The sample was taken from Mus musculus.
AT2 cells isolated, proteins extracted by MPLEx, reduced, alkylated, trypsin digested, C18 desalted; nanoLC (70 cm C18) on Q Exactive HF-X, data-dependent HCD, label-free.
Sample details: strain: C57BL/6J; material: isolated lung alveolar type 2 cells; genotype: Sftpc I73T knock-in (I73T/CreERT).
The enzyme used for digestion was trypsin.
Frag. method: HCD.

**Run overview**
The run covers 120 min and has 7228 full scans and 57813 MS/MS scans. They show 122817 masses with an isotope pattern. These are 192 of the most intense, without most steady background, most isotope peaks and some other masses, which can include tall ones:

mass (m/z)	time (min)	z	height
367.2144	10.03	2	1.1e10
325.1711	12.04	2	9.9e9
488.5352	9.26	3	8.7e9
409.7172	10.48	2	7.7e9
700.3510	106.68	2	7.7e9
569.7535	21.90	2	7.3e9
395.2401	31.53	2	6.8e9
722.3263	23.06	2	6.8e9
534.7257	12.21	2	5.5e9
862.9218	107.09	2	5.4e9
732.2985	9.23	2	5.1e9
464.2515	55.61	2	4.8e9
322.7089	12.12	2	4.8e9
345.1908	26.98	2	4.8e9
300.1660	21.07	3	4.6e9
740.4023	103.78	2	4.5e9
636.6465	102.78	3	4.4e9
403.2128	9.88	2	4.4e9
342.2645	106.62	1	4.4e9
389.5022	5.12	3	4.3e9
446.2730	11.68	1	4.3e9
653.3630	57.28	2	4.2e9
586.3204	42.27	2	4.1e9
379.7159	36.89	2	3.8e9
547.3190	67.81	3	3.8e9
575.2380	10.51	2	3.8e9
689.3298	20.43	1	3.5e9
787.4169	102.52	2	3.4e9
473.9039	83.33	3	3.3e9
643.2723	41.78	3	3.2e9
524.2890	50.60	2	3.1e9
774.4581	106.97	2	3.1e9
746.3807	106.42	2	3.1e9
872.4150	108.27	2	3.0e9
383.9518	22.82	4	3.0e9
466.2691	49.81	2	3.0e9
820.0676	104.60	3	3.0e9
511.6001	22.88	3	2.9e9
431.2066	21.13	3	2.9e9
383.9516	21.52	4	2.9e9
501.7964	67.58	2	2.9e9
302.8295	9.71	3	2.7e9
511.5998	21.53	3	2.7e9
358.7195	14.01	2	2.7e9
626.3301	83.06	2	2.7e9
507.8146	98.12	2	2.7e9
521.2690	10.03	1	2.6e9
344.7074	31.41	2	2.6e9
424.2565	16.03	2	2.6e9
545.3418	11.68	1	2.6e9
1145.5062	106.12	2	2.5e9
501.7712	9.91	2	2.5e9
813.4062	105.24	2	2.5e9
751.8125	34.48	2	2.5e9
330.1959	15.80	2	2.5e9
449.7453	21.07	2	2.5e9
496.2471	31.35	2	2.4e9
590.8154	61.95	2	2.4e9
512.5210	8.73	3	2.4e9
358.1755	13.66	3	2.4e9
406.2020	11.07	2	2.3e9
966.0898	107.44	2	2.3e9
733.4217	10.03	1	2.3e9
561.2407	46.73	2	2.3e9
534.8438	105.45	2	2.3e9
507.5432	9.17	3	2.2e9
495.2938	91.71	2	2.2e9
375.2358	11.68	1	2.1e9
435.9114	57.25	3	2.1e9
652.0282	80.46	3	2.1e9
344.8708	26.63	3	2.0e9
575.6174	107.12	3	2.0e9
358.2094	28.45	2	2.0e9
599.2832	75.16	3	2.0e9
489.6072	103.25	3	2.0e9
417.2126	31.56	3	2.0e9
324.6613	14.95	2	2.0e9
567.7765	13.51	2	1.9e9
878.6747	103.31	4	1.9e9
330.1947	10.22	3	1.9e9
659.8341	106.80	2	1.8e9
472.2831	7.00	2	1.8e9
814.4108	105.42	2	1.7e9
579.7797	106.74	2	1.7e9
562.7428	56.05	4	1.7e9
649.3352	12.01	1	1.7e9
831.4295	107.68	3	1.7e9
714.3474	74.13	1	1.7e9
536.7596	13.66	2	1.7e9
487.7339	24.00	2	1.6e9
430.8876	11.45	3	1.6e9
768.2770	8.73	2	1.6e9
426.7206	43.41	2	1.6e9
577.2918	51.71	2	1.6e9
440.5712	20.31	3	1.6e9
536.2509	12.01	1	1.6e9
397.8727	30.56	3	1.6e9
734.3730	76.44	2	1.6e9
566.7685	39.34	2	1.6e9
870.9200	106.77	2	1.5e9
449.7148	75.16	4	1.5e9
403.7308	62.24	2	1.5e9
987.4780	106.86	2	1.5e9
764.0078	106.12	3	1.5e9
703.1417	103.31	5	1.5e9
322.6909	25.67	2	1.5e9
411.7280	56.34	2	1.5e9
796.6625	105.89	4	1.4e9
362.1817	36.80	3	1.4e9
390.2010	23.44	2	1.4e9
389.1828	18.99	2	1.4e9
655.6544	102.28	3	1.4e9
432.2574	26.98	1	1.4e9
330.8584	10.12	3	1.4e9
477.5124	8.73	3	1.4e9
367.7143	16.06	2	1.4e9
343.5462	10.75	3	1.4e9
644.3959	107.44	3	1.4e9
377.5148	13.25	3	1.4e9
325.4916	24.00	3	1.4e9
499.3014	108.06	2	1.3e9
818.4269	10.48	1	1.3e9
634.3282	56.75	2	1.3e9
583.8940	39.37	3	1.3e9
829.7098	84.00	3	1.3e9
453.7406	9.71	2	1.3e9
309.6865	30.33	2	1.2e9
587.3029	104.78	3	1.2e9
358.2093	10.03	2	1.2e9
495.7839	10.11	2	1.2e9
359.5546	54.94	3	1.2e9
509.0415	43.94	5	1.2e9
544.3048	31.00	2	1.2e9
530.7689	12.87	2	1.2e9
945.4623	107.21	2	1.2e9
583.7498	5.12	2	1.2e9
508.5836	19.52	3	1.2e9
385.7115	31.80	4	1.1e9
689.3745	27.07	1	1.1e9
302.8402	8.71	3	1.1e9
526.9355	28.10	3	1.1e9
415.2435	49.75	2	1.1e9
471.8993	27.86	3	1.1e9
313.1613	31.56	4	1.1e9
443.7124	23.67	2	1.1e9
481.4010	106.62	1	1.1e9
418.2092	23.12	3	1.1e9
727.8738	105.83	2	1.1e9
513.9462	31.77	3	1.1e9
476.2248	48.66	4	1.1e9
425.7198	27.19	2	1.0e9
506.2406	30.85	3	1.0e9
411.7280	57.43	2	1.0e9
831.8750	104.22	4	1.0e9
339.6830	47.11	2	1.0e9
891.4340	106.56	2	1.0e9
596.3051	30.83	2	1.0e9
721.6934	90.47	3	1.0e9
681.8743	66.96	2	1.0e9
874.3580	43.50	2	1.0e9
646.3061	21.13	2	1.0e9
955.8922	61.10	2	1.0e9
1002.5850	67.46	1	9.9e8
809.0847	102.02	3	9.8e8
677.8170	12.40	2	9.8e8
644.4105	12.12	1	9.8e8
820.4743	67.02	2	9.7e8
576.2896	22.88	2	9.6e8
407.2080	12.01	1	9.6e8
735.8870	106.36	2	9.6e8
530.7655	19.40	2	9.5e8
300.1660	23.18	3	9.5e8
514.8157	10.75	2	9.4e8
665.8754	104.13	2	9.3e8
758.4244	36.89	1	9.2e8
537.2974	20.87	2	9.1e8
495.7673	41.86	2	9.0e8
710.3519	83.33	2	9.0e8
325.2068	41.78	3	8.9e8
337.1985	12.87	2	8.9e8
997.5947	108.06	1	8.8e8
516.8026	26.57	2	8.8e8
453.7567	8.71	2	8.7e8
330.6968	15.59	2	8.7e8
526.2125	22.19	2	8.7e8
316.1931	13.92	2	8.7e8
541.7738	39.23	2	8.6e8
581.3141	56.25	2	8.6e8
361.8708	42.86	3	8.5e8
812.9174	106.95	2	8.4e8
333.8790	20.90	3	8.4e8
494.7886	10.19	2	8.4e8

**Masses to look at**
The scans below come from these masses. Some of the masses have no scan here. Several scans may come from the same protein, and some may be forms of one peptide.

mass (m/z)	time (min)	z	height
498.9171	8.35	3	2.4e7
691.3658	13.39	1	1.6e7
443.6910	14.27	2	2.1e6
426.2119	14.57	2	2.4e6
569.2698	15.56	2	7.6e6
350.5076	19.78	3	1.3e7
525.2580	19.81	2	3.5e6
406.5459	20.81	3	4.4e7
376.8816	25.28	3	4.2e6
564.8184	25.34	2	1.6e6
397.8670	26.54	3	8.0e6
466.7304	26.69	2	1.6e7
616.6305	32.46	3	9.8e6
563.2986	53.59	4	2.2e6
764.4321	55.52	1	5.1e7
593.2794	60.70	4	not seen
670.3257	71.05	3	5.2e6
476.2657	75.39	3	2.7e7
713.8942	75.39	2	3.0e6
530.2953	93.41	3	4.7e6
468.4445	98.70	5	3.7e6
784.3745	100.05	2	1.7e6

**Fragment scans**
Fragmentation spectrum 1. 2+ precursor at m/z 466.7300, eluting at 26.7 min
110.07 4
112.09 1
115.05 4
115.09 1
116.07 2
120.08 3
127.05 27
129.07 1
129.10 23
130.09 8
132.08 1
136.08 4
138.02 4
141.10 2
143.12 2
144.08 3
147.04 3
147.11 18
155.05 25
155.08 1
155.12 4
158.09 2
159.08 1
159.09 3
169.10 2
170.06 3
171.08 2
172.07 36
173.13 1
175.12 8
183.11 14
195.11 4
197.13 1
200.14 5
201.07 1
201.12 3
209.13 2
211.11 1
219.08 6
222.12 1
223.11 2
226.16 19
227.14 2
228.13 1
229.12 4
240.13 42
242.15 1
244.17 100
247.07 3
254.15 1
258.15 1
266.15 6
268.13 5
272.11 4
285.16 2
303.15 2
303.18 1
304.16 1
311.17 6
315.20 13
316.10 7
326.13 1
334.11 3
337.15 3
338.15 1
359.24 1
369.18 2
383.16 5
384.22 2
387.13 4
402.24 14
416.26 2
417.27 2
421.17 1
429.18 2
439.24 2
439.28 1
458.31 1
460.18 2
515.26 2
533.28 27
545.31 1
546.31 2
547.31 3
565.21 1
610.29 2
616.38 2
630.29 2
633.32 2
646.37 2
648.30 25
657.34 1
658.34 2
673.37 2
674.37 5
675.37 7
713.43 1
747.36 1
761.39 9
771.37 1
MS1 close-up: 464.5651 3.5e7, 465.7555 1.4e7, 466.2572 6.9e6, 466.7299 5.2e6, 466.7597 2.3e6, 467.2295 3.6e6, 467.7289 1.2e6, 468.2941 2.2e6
What it could be:
1) GNLDMSAPK [high, 99%]
Protein: AHNAK nucleoprotein (Ahnak, E9Q616)
Fragment assignments: 147.11 is y1, 244.17 is y2, 315.20 is y3, 402.24 is y4, 533.28 is y5, 648.30 is y6, 761.39 is y7, 172.07 is b2, 285.16 is b3, 129.10 is y1-H2O, 130.09 is y1-NH3, 226.16 is y2-H2O, 227.14 is y2-NH3, 384.22 is y4-H2O, 515.26 is y5-H2O, 630.29 is y6-H2O, 155.05 is b2-NH3, 268.13 is b3-NH3, 383.16 is b4-NH3, 144.08 is a2, 141.10 is int(AP-CO), 159.08 is int(SA), 169.10 is int(AP), 200.14 is int(NL-CO), 201.07 is int(MS-H2O), 201.12 is int(LD-CO), 219.08 is int(MS), 228.13 is int(NL), 229.12 is int(LD), 247.07 is int(DM), 316.10 is int(DMS-H2O), 334.11 is int(DMS)

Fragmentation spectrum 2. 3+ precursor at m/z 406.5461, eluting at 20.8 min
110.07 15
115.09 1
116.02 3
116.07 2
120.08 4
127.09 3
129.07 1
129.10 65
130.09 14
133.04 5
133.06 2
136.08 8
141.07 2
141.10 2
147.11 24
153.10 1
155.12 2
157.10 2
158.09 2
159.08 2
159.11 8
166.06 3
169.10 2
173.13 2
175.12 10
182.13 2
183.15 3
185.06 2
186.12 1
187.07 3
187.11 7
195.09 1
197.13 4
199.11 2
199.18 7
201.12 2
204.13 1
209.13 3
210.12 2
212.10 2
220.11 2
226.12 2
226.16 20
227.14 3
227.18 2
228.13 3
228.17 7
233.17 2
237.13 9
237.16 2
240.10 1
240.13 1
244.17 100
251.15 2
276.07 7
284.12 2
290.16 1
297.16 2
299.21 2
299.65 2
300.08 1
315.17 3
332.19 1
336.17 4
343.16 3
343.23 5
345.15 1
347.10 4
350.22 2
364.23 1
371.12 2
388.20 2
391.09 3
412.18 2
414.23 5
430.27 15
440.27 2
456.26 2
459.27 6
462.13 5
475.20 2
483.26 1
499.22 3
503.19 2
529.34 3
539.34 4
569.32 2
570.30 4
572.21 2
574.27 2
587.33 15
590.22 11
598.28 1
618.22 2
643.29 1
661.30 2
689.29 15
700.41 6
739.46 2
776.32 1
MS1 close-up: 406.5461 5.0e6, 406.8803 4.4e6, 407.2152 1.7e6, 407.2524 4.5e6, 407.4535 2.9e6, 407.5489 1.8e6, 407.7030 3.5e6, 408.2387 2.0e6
What it could be:
1) VKADC(+57.02)DVSVPK [high, 99%]
Protein: AHNAK nucleoprotein (Ahnak, E9Q616)
Fragment assignments: 147.11 is y1, 244.17 is y2, 343.23 is y3, 430.27 is y4, 529.34 is y5, 228.17 is b2, 299.21 is b3, 414.23 is b4, 574.27 is b5, 689.29 is b6, 345.15 is b6^2, 129.10 is y1-H2O, 130.09 is y1-NH3, 226.16 is y2-H2O, 227.14 is y2-NH3, 141.10 is b3-H2O^2, 199.11 is b4-NH3^2, 661.30 is a6, 315.17 is int(KAD), 347.10 is int(ADC(+57.02)), 391.09 is int(DC(+57.02)D), 462.13 is int(ADC(+57.02)D), 475.20 is int(KADC(+57.02)), 133.04 is imm(C(cam))

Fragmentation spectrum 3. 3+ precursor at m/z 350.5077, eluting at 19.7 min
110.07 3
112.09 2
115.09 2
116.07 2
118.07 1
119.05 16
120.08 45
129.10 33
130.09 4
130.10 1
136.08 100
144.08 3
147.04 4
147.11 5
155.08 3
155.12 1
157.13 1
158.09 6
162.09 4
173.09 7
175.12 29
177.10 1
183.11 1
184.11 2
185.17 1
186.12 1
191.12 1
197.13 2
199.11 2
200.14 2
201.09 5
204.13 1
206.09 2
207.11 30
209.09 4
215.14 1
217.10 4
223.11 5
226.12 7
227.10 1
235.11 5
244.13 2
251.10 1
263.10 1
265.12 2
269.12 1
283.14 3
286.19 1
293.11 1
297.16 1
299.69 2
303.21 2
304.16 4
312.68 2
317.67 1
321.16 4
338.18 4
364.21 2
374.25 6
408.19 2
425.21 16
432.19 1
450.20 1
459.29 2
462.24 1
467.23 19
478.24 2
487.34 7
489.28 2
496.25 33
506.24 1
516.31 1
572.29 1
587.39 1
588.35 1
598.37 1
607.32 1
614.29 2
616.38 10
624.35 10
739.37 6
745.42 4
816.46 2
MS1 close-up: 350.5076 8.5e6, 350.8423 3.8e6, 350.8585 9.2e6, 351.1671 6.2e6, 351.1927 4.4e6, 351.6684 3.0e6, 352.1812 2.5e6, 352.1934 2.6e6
What it could be:
1) YFDKASYR [high, 99%]
Protein: Transketolase (Tkt, P40142) (or a close relative)
Fragment assignments: 175.12 is y1, 338.18 is y2, 425.21 is y3, 496.25 is y4, 624.35 is y5, 312.68 is y5^2, 739.37 is y6, 158.09 is y1-NH3, 321.16 is y2-NH3, 408.19 is y3-NH3, 478.24 is y4-H2O, 607.32 is y5-NH3, 304.16 is y5-NH3^2, 283.14 is a2, 200.14 is int(KA), 223.11 is int(SY-CO), 235.11 is int(FD-CO), 244.13 is int(DK), 251.10 is int(SY), 263.10 is int(FD), 462.24 is int(FDKA), 112.09 is imm(R-NH3), 120.08 is imm(F), 136.08 is imm(Y)

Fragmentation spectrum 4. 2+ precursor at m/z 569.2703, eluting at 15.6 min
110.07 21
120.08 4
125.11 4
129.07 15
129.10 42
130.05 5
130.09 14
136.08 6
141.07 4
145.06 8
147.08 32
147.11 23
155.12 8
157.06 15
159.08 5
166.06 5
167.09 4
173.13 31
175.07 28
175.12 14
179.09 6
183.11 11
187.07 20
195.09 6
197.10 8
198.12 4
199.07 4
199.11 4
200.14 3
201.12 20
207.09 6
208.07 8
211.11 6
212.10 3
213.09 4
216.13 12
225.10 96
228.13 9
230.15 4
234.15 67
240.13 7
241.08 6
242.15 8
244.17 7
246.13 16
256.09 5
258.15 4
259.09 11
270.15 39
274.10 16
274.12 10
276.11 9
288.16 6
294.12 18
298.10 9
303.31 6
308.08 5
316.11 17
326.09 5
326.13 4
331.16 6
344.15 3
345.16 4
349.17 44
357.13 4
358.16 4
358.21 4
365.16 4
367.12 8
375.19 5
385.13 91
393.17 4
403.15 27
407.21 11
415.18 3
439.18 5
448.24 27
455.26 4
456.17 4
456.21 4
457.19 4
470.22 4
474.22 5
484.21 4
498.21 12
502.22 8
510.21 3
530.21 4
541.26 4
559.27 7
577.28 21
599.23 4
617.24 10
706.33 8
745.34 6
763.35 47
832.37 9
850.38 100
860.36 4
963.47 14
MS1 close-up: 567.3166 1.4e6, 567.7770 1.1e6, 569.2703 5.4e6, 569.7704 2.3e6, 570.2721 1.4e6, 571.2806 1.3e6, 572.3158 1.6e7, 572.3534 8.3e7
What it could be:
1) SSLSGEEVDSK [high, 99%]
Protein: Cysteine--tRNA ligase, cytoplasmic (Cars1, Q9ER72)
Fragment assignments: 147.11 is y1, 234.15 is y2, 349.17 is y3, 448.24 is y4, 577.28 is y5, 706.33 is y6, 763.35 is y7, 850.38 is y8, 963.47 is y9, 175.07 is b2, 288.16 is b3, 375.19 is b4, 129.10 is y1-H2O, 130.09 is y1-NH3, 216.13 is y2-H2O, 331.16 is y3-H2O, 559.27 is y5-H2O, 745.34 is y7-H2O, 832.37 is y8-H2O, 157.06 is b2-H2O, 270.15 is b3-H2O, 147.08 is a2, 240.13 is int(LSG-H2O), 256.09 is int(SGE-H2O), 258.15 is int(LSG), 274.10 is int(SGE), 316.11 is int(GEE), 326.13 is int(EVD-H2O), 344.15 is int(EVD), 358.16 is int(EEV), 403.15 is int(SGEE), 415.18 is int(GEEV)

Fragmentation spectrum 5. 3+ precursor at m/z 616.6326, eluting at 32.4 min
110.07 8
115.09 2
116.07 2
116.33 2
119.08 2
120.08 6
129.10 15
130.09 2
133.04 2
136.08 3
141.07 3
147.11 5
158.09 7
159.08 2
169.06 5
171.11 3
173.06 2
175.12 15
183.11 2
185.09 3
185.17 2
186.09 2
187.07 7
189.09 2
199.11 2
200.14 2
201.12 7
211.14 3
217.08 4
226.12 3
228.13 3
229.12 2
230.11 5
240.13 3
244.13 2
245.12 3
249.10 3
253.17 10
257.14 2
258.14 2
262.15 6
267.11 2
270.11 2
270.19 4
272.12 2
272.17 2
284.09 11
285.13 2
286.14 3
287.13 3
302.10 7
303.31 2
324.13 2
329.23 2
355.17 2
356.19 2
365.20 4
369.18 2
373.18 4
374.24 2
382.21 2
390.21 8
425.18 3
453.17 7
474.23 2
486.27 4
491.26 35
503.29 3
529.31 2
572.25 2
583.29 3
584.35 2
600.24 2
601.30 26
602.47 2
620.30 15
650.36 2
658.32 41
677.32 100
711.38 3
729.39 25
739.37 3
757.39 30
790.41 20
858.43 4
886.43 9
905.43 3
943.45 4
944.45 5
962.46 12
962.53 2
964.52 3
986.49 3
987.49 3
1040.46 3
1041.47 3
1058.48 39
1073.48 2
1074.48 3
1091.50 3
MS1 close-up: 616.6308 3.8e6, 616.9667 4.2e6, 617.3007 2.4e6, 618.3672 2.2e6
What it could be:
1) LRSEDGVEGDLGETQSR [high, 99%]
Protein: AHNAK nucleoprotein (Ahnak, E9Q616)
Fragment assignments: 175.12 is y1, 262.15 is y2, 390.21 is y3, 491.26 is y4, 620.30 is y5, 677.32 is y6, 790.41 is y7, 905.43 is y8, 962.46 is y9, 1091.50 is y10, 270.19 is b2, 486.27 is b4, 601.30 is b5, 658.32 is b6, 757.39 is b7, 886.43 is b8, 943.45 is b9, 1058.48 is b10, 158.09 is y1-NH3, 245.12 is y2-NH3, 373.18 is y3-NH3, 474.23 is y4-NH3, 944.45 is y9-H2O, 1073.48 is y10-H2O, 253.17 is b2-NH3, 583.29 is b5-H2O, 739.37 is b7-H2O, 1040.46 is b10-H2O, 329.23 is a3, 729.39 is a7, 858.43 is a8, 159.08 is int(EG-CO), 169.06 is int(EG-H2O), 171.11 is int(LG), 173.06 is int(DG), 187.07 is int(EG), 189.09 is int(SE-CO), 201.12 is int(VE-CO), 217.08 is int(SE), 229.12 is int(VE), 230.11 is int(TQ), 272.12 is int(DGV), 284.09 is int(EDG-H2O), 286.14 is int(GVE), 302.10 is int(EDG), 1041.47 is b10-H2O isotope, 1074.48 is y10-H2O isotope

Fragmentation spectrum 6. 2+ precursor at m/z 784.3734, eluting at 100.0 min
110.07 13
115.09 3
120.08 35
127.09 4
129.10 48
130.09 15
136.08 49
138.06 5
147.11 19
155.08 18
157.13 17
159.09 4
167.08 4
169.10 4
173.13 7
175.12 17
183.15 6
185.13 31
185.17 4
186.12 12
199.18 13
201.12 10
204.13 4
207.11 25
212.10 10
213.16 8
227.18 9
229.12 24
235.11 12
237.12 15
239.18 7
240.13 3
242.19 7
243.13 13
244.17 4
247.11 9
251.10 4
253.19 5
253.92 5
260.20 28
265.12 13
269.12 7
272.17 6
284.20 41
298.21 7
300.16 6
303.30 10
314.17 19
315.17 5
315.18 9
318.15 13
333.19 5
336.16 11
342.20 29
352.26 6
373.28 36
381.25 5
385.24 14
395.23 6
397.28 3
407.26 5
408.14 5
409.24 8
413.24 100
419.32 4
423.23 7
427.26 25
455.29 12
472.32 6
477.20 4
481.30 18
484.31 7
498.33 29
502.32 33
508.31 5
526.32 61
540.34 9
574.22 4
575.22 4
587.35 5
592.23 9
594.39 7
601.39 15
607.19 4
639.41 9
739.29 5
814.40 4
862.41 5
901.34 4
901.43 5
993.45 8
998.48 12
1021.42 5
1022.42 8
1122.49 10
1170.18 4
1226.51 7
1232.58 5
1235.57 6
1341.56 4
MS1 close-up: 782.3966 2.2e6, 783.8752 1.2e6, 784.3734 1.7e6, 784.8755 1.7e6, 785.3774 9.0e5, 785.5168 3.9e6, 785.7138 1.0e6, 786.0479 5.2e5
What it could be:
1) AYTYAPSYEDFIK [high, 99%]
Protein: Sorting nexin-25 (Snx25, Q3ZT31)
Fragment assignments: 147.11 is y1, 260.20 is y2, 407.26 is y3, 814.40 is y6, 901.43 is y7, 998.48 is y8, 1232.58 is y10, 235.11 is b2, 336.16 is b3, 129.10 is y1-H2O, 130.09 is y1-NH3, 242.19 is y2-H2O, 318.15 is b3-H2O, 207.11 is a2, 120.08 is imm(F), 136.08 is imm(Y)

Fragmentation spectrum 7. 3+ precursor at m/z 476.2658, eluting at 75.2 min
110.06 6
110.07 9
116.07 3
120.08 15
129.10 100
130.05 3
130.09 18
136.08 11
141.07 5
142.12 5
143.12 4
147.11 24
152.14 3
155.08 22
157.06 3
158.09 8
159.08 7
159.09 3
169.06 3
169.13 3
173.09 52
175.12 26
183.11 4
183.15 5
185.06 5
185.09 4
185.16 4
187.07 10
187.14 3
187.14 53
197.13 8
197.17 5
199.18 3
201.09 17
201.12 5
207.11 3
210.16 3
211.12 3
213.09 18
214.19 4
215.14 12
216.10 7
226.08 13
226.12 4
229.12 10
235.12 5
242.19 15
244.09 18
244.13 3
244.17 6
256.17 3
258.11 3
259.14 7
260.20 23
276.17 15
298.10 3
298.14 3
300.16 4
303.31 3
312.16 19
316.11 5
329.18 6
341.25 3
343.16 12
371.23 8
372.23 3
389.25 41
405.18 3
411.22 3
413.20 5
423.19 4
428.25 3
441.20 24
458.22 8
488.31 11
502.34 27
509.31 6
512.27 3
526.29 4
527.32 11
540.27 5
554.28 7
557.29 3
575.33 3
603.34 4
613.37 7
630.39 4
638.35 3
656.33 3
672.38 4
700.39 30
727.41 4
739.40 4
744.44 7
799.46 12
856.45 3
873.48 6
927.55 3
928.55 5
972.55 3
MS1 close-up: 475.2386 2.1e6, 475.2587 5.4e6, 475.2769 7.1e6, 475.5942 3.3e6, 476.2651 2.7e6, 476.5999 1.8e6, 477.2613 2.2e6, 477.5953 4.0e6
What it could be:
1) AEGEIKVPDVELK [high, 99%]
Protein: AHNAK nucleoprotein (Ahnak, E9Q616)
Fragment assignments: 147.11 is y1, 260.20 is y2, 488.31 is y4, 603.34 is y5, 700.39 is y6, 799.46 is y7, 927.55 is y8, 201.09 is b2, 258.11 is b3, 129.10 is y1-H2O, 130.09 is y1-NH3, 242.19 is y2-H2O, 371.23 is y3-H2O, 173.09 is a2, 298.10 is int(EGE-H2O), 300.16 is int(GEI), 312.16 is int(VPD), 316.11 is int(EGE), 341.25 is int(IKV), 411.22 is int(VPDV), 428.25 is int(GEIK), 441.20 is int(PDVE), 554.28 is int(PDVEL)

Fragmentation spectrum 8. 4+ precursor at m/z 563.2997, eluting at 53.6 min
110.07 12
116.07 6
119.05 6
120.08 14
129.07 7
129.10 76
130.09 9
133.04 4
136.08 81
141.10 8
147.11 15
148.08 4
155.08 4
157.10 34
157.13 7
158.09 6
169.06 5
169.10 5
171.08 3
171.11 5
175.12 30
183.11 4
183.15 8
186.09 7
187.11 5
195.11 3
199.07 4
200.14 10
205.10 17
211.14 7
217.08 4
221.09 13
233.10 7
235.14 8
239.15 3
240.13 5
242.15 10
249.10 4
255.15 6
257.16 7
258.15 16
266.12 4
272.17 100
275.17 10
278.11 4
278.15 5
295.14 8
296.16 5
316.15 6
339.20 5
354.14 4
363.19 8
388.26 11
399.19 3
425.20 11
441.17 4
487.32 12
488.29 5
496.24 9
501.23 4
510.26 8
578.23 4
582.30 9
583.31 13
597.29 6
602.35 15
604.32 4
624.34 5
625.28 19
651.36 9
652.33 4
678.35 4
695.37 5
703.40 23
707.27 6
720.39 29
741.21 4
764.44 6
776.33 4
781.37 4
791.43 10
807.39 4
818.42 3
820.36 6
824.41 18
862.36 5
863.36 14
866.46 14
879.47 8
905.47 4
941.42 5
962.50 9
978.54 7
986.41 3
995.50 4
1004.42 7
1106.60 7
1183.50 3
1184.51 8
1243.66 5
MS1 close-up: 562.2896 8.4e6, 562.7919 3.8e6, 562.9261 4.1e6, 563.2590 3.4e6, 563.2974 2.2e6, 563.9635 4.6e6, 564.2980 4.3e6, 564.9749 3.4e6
What it could be:
1) LGQSDPAPLQHQVDIYQK(+57.02)R [medium, 70%]
Protein: Transketolase (Tkt, P40142), if the peptide is right
Fragment assignments: 175.12 is y1, 488.29 is y3, 651.36 is y4, 764.44 is y5, 978.54 is y7, 1106.60 is y8, 1243.66 is y9, 791.43 is y12^2, 171.11 is b2, 501.23 is b5, 158.09 is y1-NH3, 866.46 is y14-H2O^2, 339.20 is int(PLQ), 604.32 is int(PLQHQ), 110.07 is imm(H), 136.08 is imm(Y)

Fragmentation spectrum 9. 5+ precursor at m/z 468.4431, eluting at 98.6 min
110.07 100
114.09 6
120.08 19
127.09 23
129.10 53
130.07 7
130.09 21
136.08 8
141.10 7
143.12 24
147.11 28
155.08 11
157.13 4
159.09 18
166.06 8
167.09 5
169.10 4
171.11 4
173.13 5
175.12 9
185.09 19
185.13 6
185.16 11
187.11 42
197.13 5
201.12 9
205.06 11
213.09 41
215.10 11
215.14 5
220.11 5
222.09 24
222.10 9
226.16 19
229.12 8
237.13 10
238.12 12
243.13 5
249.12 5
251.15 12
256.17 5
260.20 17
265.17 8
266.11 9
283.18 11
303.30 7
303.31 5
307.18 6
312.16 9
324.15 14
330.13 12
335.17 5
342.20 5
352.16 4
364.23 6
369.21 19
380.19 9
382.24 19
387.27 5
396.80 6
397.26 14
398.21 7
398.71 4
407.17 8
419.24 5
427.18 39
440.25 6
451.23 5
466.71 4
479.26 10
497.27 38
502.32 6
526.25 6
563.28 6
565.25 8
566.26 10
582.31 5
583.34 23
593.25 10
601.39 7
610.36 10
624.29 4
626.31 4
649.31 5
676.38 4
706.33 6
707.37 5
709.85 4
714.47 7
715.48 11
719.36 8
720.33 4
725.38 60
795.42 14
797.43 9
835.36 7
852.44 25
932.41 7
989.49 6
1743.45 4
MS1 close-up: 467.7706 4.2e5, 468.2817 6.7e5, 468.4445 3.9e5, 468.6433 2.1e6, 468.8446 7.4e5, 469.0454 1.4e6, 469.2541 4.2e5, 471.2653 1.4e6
What it could be:
1) GPKVDIDVPDVDVHGPDWHLK [high, 99%]
Protein: AHNAK nucleoprotein (Ahnak, E9Q616)
Fragment assignments: 147.11 is y1, 260.20 is y2, 397.26 is y3, 583.34 is y4, 795.42 is y6, 852.44 is y7, 989.49 is y8, 155.08 is b2, 283.18 is b3, 382.24 is b4, 497.27 is b5, 610.36 is b6, 725.38 is b7, 129.10 is y1-H2O, 130.09 is y1-NH3, 265.17 is b3-H2O, 364.23 is b4-H2O, 479.26 is b5-H2O, 707.37 is b7-H2O, 127.09 is a2, 312.16 is int(DVP), 330.13 is int(DVD), 352.16 is int(DVH), 407.17 is int(HGPD), 427.18 is int(DVPD), 440.25 is int(PKVD), 451.23 is int(VDVH), 526.25 is int(PDVDV), 649.31 is int(PDWHL), 110.07 is imm(H), 159.09 is imm(W)

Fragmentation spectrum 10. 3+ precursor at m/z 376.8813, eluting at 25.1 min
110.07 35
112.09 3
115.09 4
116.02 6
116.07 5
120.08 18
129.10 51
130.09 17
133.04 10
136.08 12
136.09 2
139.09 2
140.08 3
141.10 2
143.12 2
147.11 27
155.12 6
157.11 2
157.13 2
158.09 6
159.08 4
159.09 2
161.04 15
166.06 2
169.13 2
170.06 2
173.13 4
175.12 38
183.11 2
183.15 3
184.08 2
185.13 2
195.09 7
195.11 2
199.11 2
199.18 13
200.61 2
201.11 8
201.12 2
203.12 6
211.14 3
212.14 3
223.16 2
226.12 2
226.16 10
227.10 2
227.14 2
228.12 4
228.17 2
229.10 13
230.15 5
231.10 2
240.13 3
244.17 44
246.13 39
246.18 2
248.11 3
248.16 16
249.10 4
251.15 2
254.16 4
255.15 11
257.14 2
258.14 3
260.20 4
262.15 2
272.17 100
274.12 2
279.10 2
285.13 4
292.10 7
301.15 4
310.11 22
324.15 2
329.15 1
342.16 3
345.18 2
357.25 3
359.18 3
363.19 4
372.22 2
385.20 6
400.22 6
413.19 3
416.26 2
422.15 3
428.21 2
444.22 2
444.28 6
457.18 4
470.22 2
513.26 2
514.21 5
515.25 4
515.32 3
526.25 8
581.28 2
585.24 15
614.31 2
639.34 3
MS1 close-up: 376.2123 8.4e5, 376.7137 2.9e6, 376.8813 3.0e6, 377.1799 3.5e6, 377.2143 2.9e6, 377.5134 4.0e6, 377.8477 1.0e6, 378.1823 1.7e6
What it could be:
1) VKGDVDASLPK [high, 99%]
Protein: AHNAK nucleoprotein (Ahnak, E9Q616)
Fragment assignments: 147.11 is y1, 244.17 is y2, 357.25 is y3, 444.28 is y4, 515.32 is y5, 228.17 is b2, 400.22 is b4, 200.61 is b4^2, 614.31 is b6, 129.10 is y1-H2O, 130.09 is y1-NH3, 226.16 is y2-H2O, 227.14 is y2-NH3, 211.14 is b2-NH3, 372.22 is a4

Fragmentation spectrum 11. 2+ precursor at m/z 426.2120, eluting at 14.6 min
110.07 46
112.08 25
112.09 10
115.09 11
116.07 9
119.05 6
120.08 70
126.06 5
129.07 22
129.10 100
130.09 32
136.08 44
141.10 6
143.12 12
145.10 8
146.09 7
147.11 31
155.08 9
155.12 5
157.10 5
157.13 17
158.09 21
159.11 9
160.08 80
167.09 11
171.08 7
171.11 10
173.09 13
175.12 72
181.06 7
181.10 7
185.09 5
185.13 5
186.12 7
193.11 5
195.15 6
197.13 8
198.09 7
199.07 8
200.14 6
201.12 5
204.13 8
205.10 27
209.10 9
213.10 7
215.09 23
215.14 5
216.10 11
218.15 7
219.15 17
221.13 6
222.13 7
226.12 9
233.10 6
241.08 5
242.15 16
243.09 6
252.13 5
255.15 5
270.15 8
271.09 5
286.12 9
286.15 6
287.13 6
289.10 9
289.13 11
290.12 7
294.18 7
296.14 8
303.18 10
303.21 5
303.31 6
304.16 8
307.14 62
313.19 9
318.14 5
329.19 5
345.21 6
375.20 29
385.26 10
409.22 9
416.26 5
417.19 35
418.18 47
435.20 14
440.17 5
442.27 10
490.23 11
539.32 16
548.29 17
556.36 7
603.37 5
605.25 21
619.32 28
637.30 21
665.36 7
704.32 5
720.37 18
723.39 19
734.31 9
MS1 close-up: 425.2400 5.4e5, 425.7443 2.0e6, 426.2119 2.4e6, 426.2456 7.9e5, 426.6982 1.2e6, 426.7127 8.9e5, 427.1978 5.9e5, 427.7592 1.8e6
What it could be:
1) MTAIQC(+57.02)K [high, 99%]
Protein: Transcriptional regulator ATRX (Atrx, Q61687)
Fragment assignments: 147.11 is y1, 307.14 is y2, 435.20 is y3, 548.29 is y4, 619.32 is y5, 720.37 is y6, 233.10 is b2, 129.10 is y1-H2O, 130.09 is y1-NH3, 289.13 is y2-H2O, 290.12 is y2-NH3, 417.19 is y3-H2O, 418.18 is y3-NH3, 215.09 is b2-H2O, 286.12 is b3-H2O, 205.10 is a2, 313.19 is int(AIQ)

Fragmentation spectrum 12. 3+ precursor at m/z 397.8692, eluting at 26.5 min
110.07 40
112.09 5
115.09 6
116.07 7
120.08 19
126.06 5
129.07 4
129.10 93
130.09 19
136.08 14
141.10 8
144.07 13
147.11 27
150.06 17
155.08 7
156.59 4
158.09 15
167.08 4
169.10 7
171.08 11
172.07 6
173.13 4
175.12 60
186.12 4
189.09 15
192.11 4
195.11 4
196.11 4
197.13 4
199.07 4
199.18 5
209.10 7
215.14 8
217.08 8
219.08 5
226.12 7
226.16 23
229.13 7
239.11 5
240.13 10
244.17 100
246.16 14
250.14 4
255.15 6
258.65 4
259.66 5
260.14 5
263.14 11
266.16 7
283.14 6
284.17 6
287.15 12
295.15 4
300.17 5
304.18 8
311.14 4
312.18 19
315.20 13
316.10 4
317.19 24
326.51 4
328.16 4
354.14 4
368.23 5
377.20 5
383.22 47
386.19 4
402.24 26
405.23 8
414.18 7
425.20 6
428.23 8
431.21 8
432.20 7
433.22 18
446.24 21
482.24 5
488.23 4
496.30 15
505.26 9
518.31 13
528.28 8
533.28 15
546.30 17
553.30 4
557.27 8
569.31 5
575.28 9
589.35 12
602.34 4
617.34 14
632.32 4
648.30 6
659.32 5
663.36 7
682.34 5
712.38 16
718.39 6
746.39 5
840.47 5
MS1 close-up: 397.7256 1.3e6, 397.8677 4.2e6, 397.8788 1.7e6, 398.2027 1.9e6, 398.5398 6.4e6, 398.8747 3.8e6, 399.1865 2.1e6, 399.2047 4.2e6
Compared with scan 1, this peptide measures about 259.14 Da heavier. Recurring here: scan 1's y1, y2, y3, y4, y5 and y6. Shifted by that mass: that scan's b2 to 431.21 (b4 here).
What it could be:
1) MKGNLDMSAPK [high, 99%]
Protein: AHNAK nucleoprotein (Ahnak, E9Q616)
Fragment assignments: 147.11 is y1, 244.17 is y2, 315.20 is y3, 402.24 is y4, 533.28 is y5, 648.30 is y6, 260.14 is b2, 431.21 is b4, 659.32 is b6, 129.10 is y1-H2O, 130.09 is y1-NH3, 226.16 is y2-H2O, 414.18 is b4-NH3
Another precursor seems to contribute: DTHKSEIAHR (3+), giving 175.12 is y1, 217.08 is b2, 312.18 is y2, 354.14 is b3, 383.22 is y3, 482.24 is b4, 496.30 is y4, 712.38 is y6, 840.47 is y7

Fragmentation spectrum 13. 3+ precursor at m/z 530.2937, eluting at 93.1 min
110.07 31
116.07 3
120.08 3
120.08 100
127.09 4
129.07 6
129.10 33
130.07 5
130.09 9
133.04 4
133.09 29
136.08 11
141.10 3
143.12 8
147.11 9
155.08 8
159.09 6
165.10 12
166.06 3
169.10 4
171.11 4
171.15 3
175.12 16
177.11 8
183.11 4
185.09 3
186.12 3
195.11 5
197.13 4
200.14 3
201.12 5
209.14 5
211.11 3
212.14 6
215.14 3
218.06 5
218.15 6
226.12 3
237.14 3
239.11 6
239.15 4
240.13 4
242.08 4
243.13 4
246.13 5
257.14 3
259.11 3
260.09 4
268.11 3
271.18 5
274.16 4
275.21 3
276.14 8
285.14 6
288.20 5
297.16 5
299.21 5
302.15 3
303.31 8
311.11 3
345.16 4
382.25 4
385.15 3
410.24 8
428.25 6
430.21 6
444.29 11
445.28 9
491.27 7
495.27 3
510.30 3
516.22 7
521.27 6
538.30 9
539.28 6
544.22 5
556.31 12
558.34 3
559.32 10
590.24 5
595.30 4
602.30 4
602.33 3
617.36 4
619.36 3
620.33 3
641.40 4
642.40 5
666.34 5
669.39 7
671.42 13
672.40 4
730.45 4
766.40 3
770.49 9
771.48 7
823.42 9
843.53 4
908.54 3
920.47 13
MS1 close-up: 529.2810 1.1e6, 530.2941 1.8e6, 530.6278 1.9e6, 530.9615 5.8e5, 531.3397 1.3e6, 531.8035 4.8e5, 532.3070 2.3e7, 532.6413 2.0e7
What it could be:
1) KGLEQIPGFQC(+57.02)LAK [fairly high, 90%]
Protein: Serine hydrolase RBBP9 (Rbbp9, O88851)
Fragment assignments: 147.11 is y1, 218.15 is y2, 491.27 is y4, 766.40 is y6, 823.42 is y7, 920.47 is y8, 186.12 is b2, 299.21 is b3, 428.25 is b4, 556.31 is b5, 669.39 is b6, 129.10 is y1-H2O, 130.09 is y1-NH3, 200.14 is y2-H2O, 201.12 is y2-NH3, 602.30 is y5-NH3, 169.10 is b2-NH3, 141.10 is b3-H2O^2, 410.24 is b4-H2O, 538.30 is b5-H2O, 539.28 is b5-NH3, 641.40 is a6, 302.15 is int(PGF), 345.16 is int(C(+57.02)LA), 430.21 is int(PGFQ), 590.24 is int(PGFQC(+57.02)), 120.08 is imm(F), 133.04 is imm(C(cam))
Another precursor seems to contribute: FQSGDFHVINGVLR (3+), giving 175.12 is y1, 276.14 is b2, 288.20 is y2, 444.29 is y4, 558.34 is y5, 671.42 is y6, 770.49 is y7

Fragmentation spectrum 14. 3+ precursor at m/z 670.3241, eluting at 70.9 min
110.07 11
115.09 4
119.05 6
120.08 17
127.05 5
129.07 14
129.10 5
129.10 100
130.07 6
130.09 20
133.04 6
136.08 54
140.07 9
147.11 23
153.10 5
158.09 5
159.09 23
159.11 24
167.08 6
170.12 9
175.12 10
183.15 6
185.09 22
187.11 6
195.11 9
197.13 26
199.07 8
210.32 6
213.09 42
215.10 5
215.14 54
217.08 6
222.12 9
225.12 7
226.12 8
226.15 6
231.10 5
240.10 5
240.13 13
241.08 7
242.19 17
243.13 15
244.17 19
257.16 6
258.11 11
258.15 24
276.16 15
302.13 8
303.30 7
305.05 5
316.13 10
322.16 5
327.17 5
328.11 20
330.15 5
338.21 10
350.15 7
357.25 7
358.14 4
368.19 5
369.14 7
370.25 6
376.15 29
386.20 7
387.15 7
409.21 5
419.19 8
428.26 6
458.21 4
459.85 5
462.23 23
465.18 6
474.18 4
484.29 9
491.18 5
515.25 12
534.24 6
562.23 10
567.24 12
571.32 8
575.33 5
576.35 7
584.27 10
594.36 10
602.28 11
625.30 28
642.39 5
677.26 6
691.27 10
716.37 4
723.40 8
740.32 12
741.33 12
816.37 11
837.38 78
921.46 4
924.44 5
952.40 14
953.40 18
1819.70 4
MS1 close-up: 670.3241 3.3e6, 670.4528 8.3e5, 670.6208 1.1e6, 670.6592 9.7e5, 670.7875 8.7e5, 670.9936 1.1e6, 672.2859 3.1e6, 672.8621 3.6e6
What it could be: no peptide assigned

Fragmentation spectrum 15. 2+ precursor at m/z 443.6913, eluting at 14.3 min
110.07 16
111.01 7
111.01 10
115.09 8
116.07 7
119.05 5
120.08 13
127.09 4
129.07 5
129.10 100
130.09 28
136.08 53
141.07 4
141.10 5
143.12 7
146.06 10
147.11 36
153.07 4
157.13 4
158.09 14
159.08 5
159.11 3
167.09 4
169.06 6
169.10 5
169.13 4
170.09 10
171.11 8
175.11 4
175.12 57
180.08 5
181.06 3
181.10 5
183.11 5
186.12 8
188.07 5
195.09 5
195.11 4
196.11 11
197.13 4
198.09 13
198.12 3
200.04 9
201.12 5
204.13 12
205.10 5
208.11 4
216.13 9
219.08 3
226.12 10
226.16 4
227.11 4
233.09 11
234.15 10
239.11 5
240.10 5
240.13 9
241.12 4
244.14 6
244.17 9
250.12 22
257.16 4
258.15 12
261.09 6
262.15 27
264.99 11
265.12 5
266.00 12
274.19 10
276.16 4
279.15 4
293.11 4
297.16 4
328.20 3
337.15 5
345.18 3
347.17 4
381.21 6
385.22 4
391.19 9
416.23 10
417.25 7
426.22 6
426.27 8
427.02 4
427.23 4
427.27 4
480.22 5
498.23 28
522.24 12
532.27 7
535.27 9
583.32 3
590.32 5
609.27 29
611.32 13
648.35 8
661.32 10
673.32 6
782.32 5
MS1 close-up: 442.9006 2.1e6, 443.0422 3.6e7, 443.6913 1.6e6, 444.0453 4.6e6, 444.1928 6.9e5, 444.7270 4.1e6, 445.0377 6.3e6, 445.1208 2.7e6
What it could be:
1) NYSMESR [fairly high, 95%]
Protein: Tetratricopeptide repeat protein 39A (Ttc39a, A2ACP1)
Fragment assignments: 175.12 is y1, 262.15 is y2, 391.19 is y3, 522.24 is y4, 609.27 is y5, 158.09 is y1-NH3, 244.14 is y2-H2O, 261.09 is b2-NH3, 250.12 is a2, 337.15 is a3, 136.08 is imm(Y)

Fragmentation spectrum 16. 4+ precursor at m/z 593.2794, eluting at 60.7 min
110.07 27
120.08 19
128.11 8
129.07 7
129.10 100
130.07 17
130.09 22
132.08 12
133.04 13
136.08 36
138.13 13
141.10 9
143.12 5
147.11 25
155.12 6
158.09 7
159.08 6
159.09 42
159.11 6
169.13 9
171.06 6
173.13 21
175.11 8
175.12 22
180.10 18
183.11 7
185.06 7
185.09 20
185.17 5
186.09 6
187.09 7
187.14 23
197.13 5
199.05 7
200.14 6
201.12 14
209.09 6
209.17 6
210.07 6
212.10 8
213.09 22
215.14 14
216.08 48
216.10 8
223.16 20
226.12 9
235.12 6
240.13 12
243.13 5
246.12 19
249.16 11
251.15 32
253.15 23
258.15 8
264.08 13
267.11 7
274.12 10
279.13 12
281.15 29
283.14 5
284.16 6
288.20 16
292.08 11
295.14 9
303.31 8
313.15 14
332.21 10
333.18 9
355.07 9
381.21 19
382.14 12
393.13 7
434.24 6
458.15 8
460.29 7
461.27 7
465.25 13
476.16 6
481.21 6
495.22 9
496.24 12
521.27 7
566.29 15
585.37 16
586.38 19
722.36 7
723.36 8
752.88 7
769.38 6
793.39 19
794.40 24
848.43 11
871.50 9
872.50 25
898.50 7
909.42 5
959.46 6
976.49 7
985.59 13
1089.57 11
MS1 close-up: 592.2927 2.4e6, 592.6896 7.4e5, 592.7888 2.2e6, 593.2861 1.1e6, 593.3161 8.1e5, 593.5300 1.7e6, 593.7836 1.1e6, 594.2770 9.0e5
What it could be:
1) C(+57.02)MTTVSWDGDKLQC(+57.02)VQKGEK [fairly high, 90%]
Protein: Retinol-binding protein 1 (Rbp1, Q00915)
Fragment assignments: 147.11 is y1, 333.18 is y3, 461.27 is y4, 848.43 is y7, 976.49 is y8, 1089.57 is y9, 752.88 is y13^2, 292.08 is b2, 393.13 is b3, 129.10 is y1-H2O, 130.09 is y1-NH3, 258.15 is y2-H2O, 959.46 is y8-NH3, 476.16 is b4-H2O, 133.04 is a1, 264.08 is a2, 159.09 is imm(W)

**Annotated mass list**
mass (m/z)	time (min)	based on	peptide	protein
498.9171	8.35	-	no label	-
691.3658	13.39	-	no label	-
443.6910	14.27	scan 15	NYSMESR	Ttc39a
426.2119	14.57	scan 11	MTAIQC(+57.02)K	Atrx
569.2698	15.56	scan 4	SSLSGEEVDSK	Cars1
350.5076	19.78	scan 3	YFDKASYR	Tkt (or a close relative)
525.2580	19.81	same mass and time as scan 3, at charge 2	YFDKASYR	Tkt (or a close relative)
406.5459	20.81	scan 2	VKADC(+57.02)DVSVPK	Ahnak
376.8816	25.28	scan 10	VKGDVDASLPK	Ahnak
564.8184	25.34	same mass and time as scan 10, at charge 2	VKGDVDASLPK	Ahnak
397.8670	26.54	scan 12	MKGNLDMSAPK	Ahnak
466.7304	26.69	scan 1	GNLDMSAPK	Ahnak
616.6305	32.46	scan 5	LRSEDGVEGDLGETQSR	Ahnak
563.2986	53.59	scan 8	LGQSDPAPLQHQVDIYQK(+57.02)R (uncertain)	Tkt, if the peptide is right
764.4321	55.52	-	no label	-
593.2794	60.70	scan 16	C(+57.02)MTTVSWDGDKLQC(+57.02)VQKGEK	Rbp1
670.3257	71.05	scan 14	no label	-
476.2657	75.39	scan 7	AEGEIKVPDVELK	Ahnak
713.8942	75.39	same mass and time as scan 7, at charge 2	AEGEIKVPDVELK	Ahnak
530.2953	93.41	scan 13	KGLEQIPGFQC(+57.02)LAK	Rbbp9
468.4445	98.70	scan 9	GPKVDIDVPDVDVHGPDWHLK	Ahnak
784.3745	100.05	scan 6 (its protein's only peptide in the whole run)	AYTYAPSYEDFIK	Snx25 (rests on one peptide)

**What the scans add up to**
- Scans 1, 2, 5, 7, 9, 10 and 12: 7 peptides of AHNAK nucleoprotein (Ahnak, E9Q616). These scans cover residues 134-150, 842-854, 1080-1090, 1586-1596, 2603-2623 and 4177-4187 of its 5656 residues.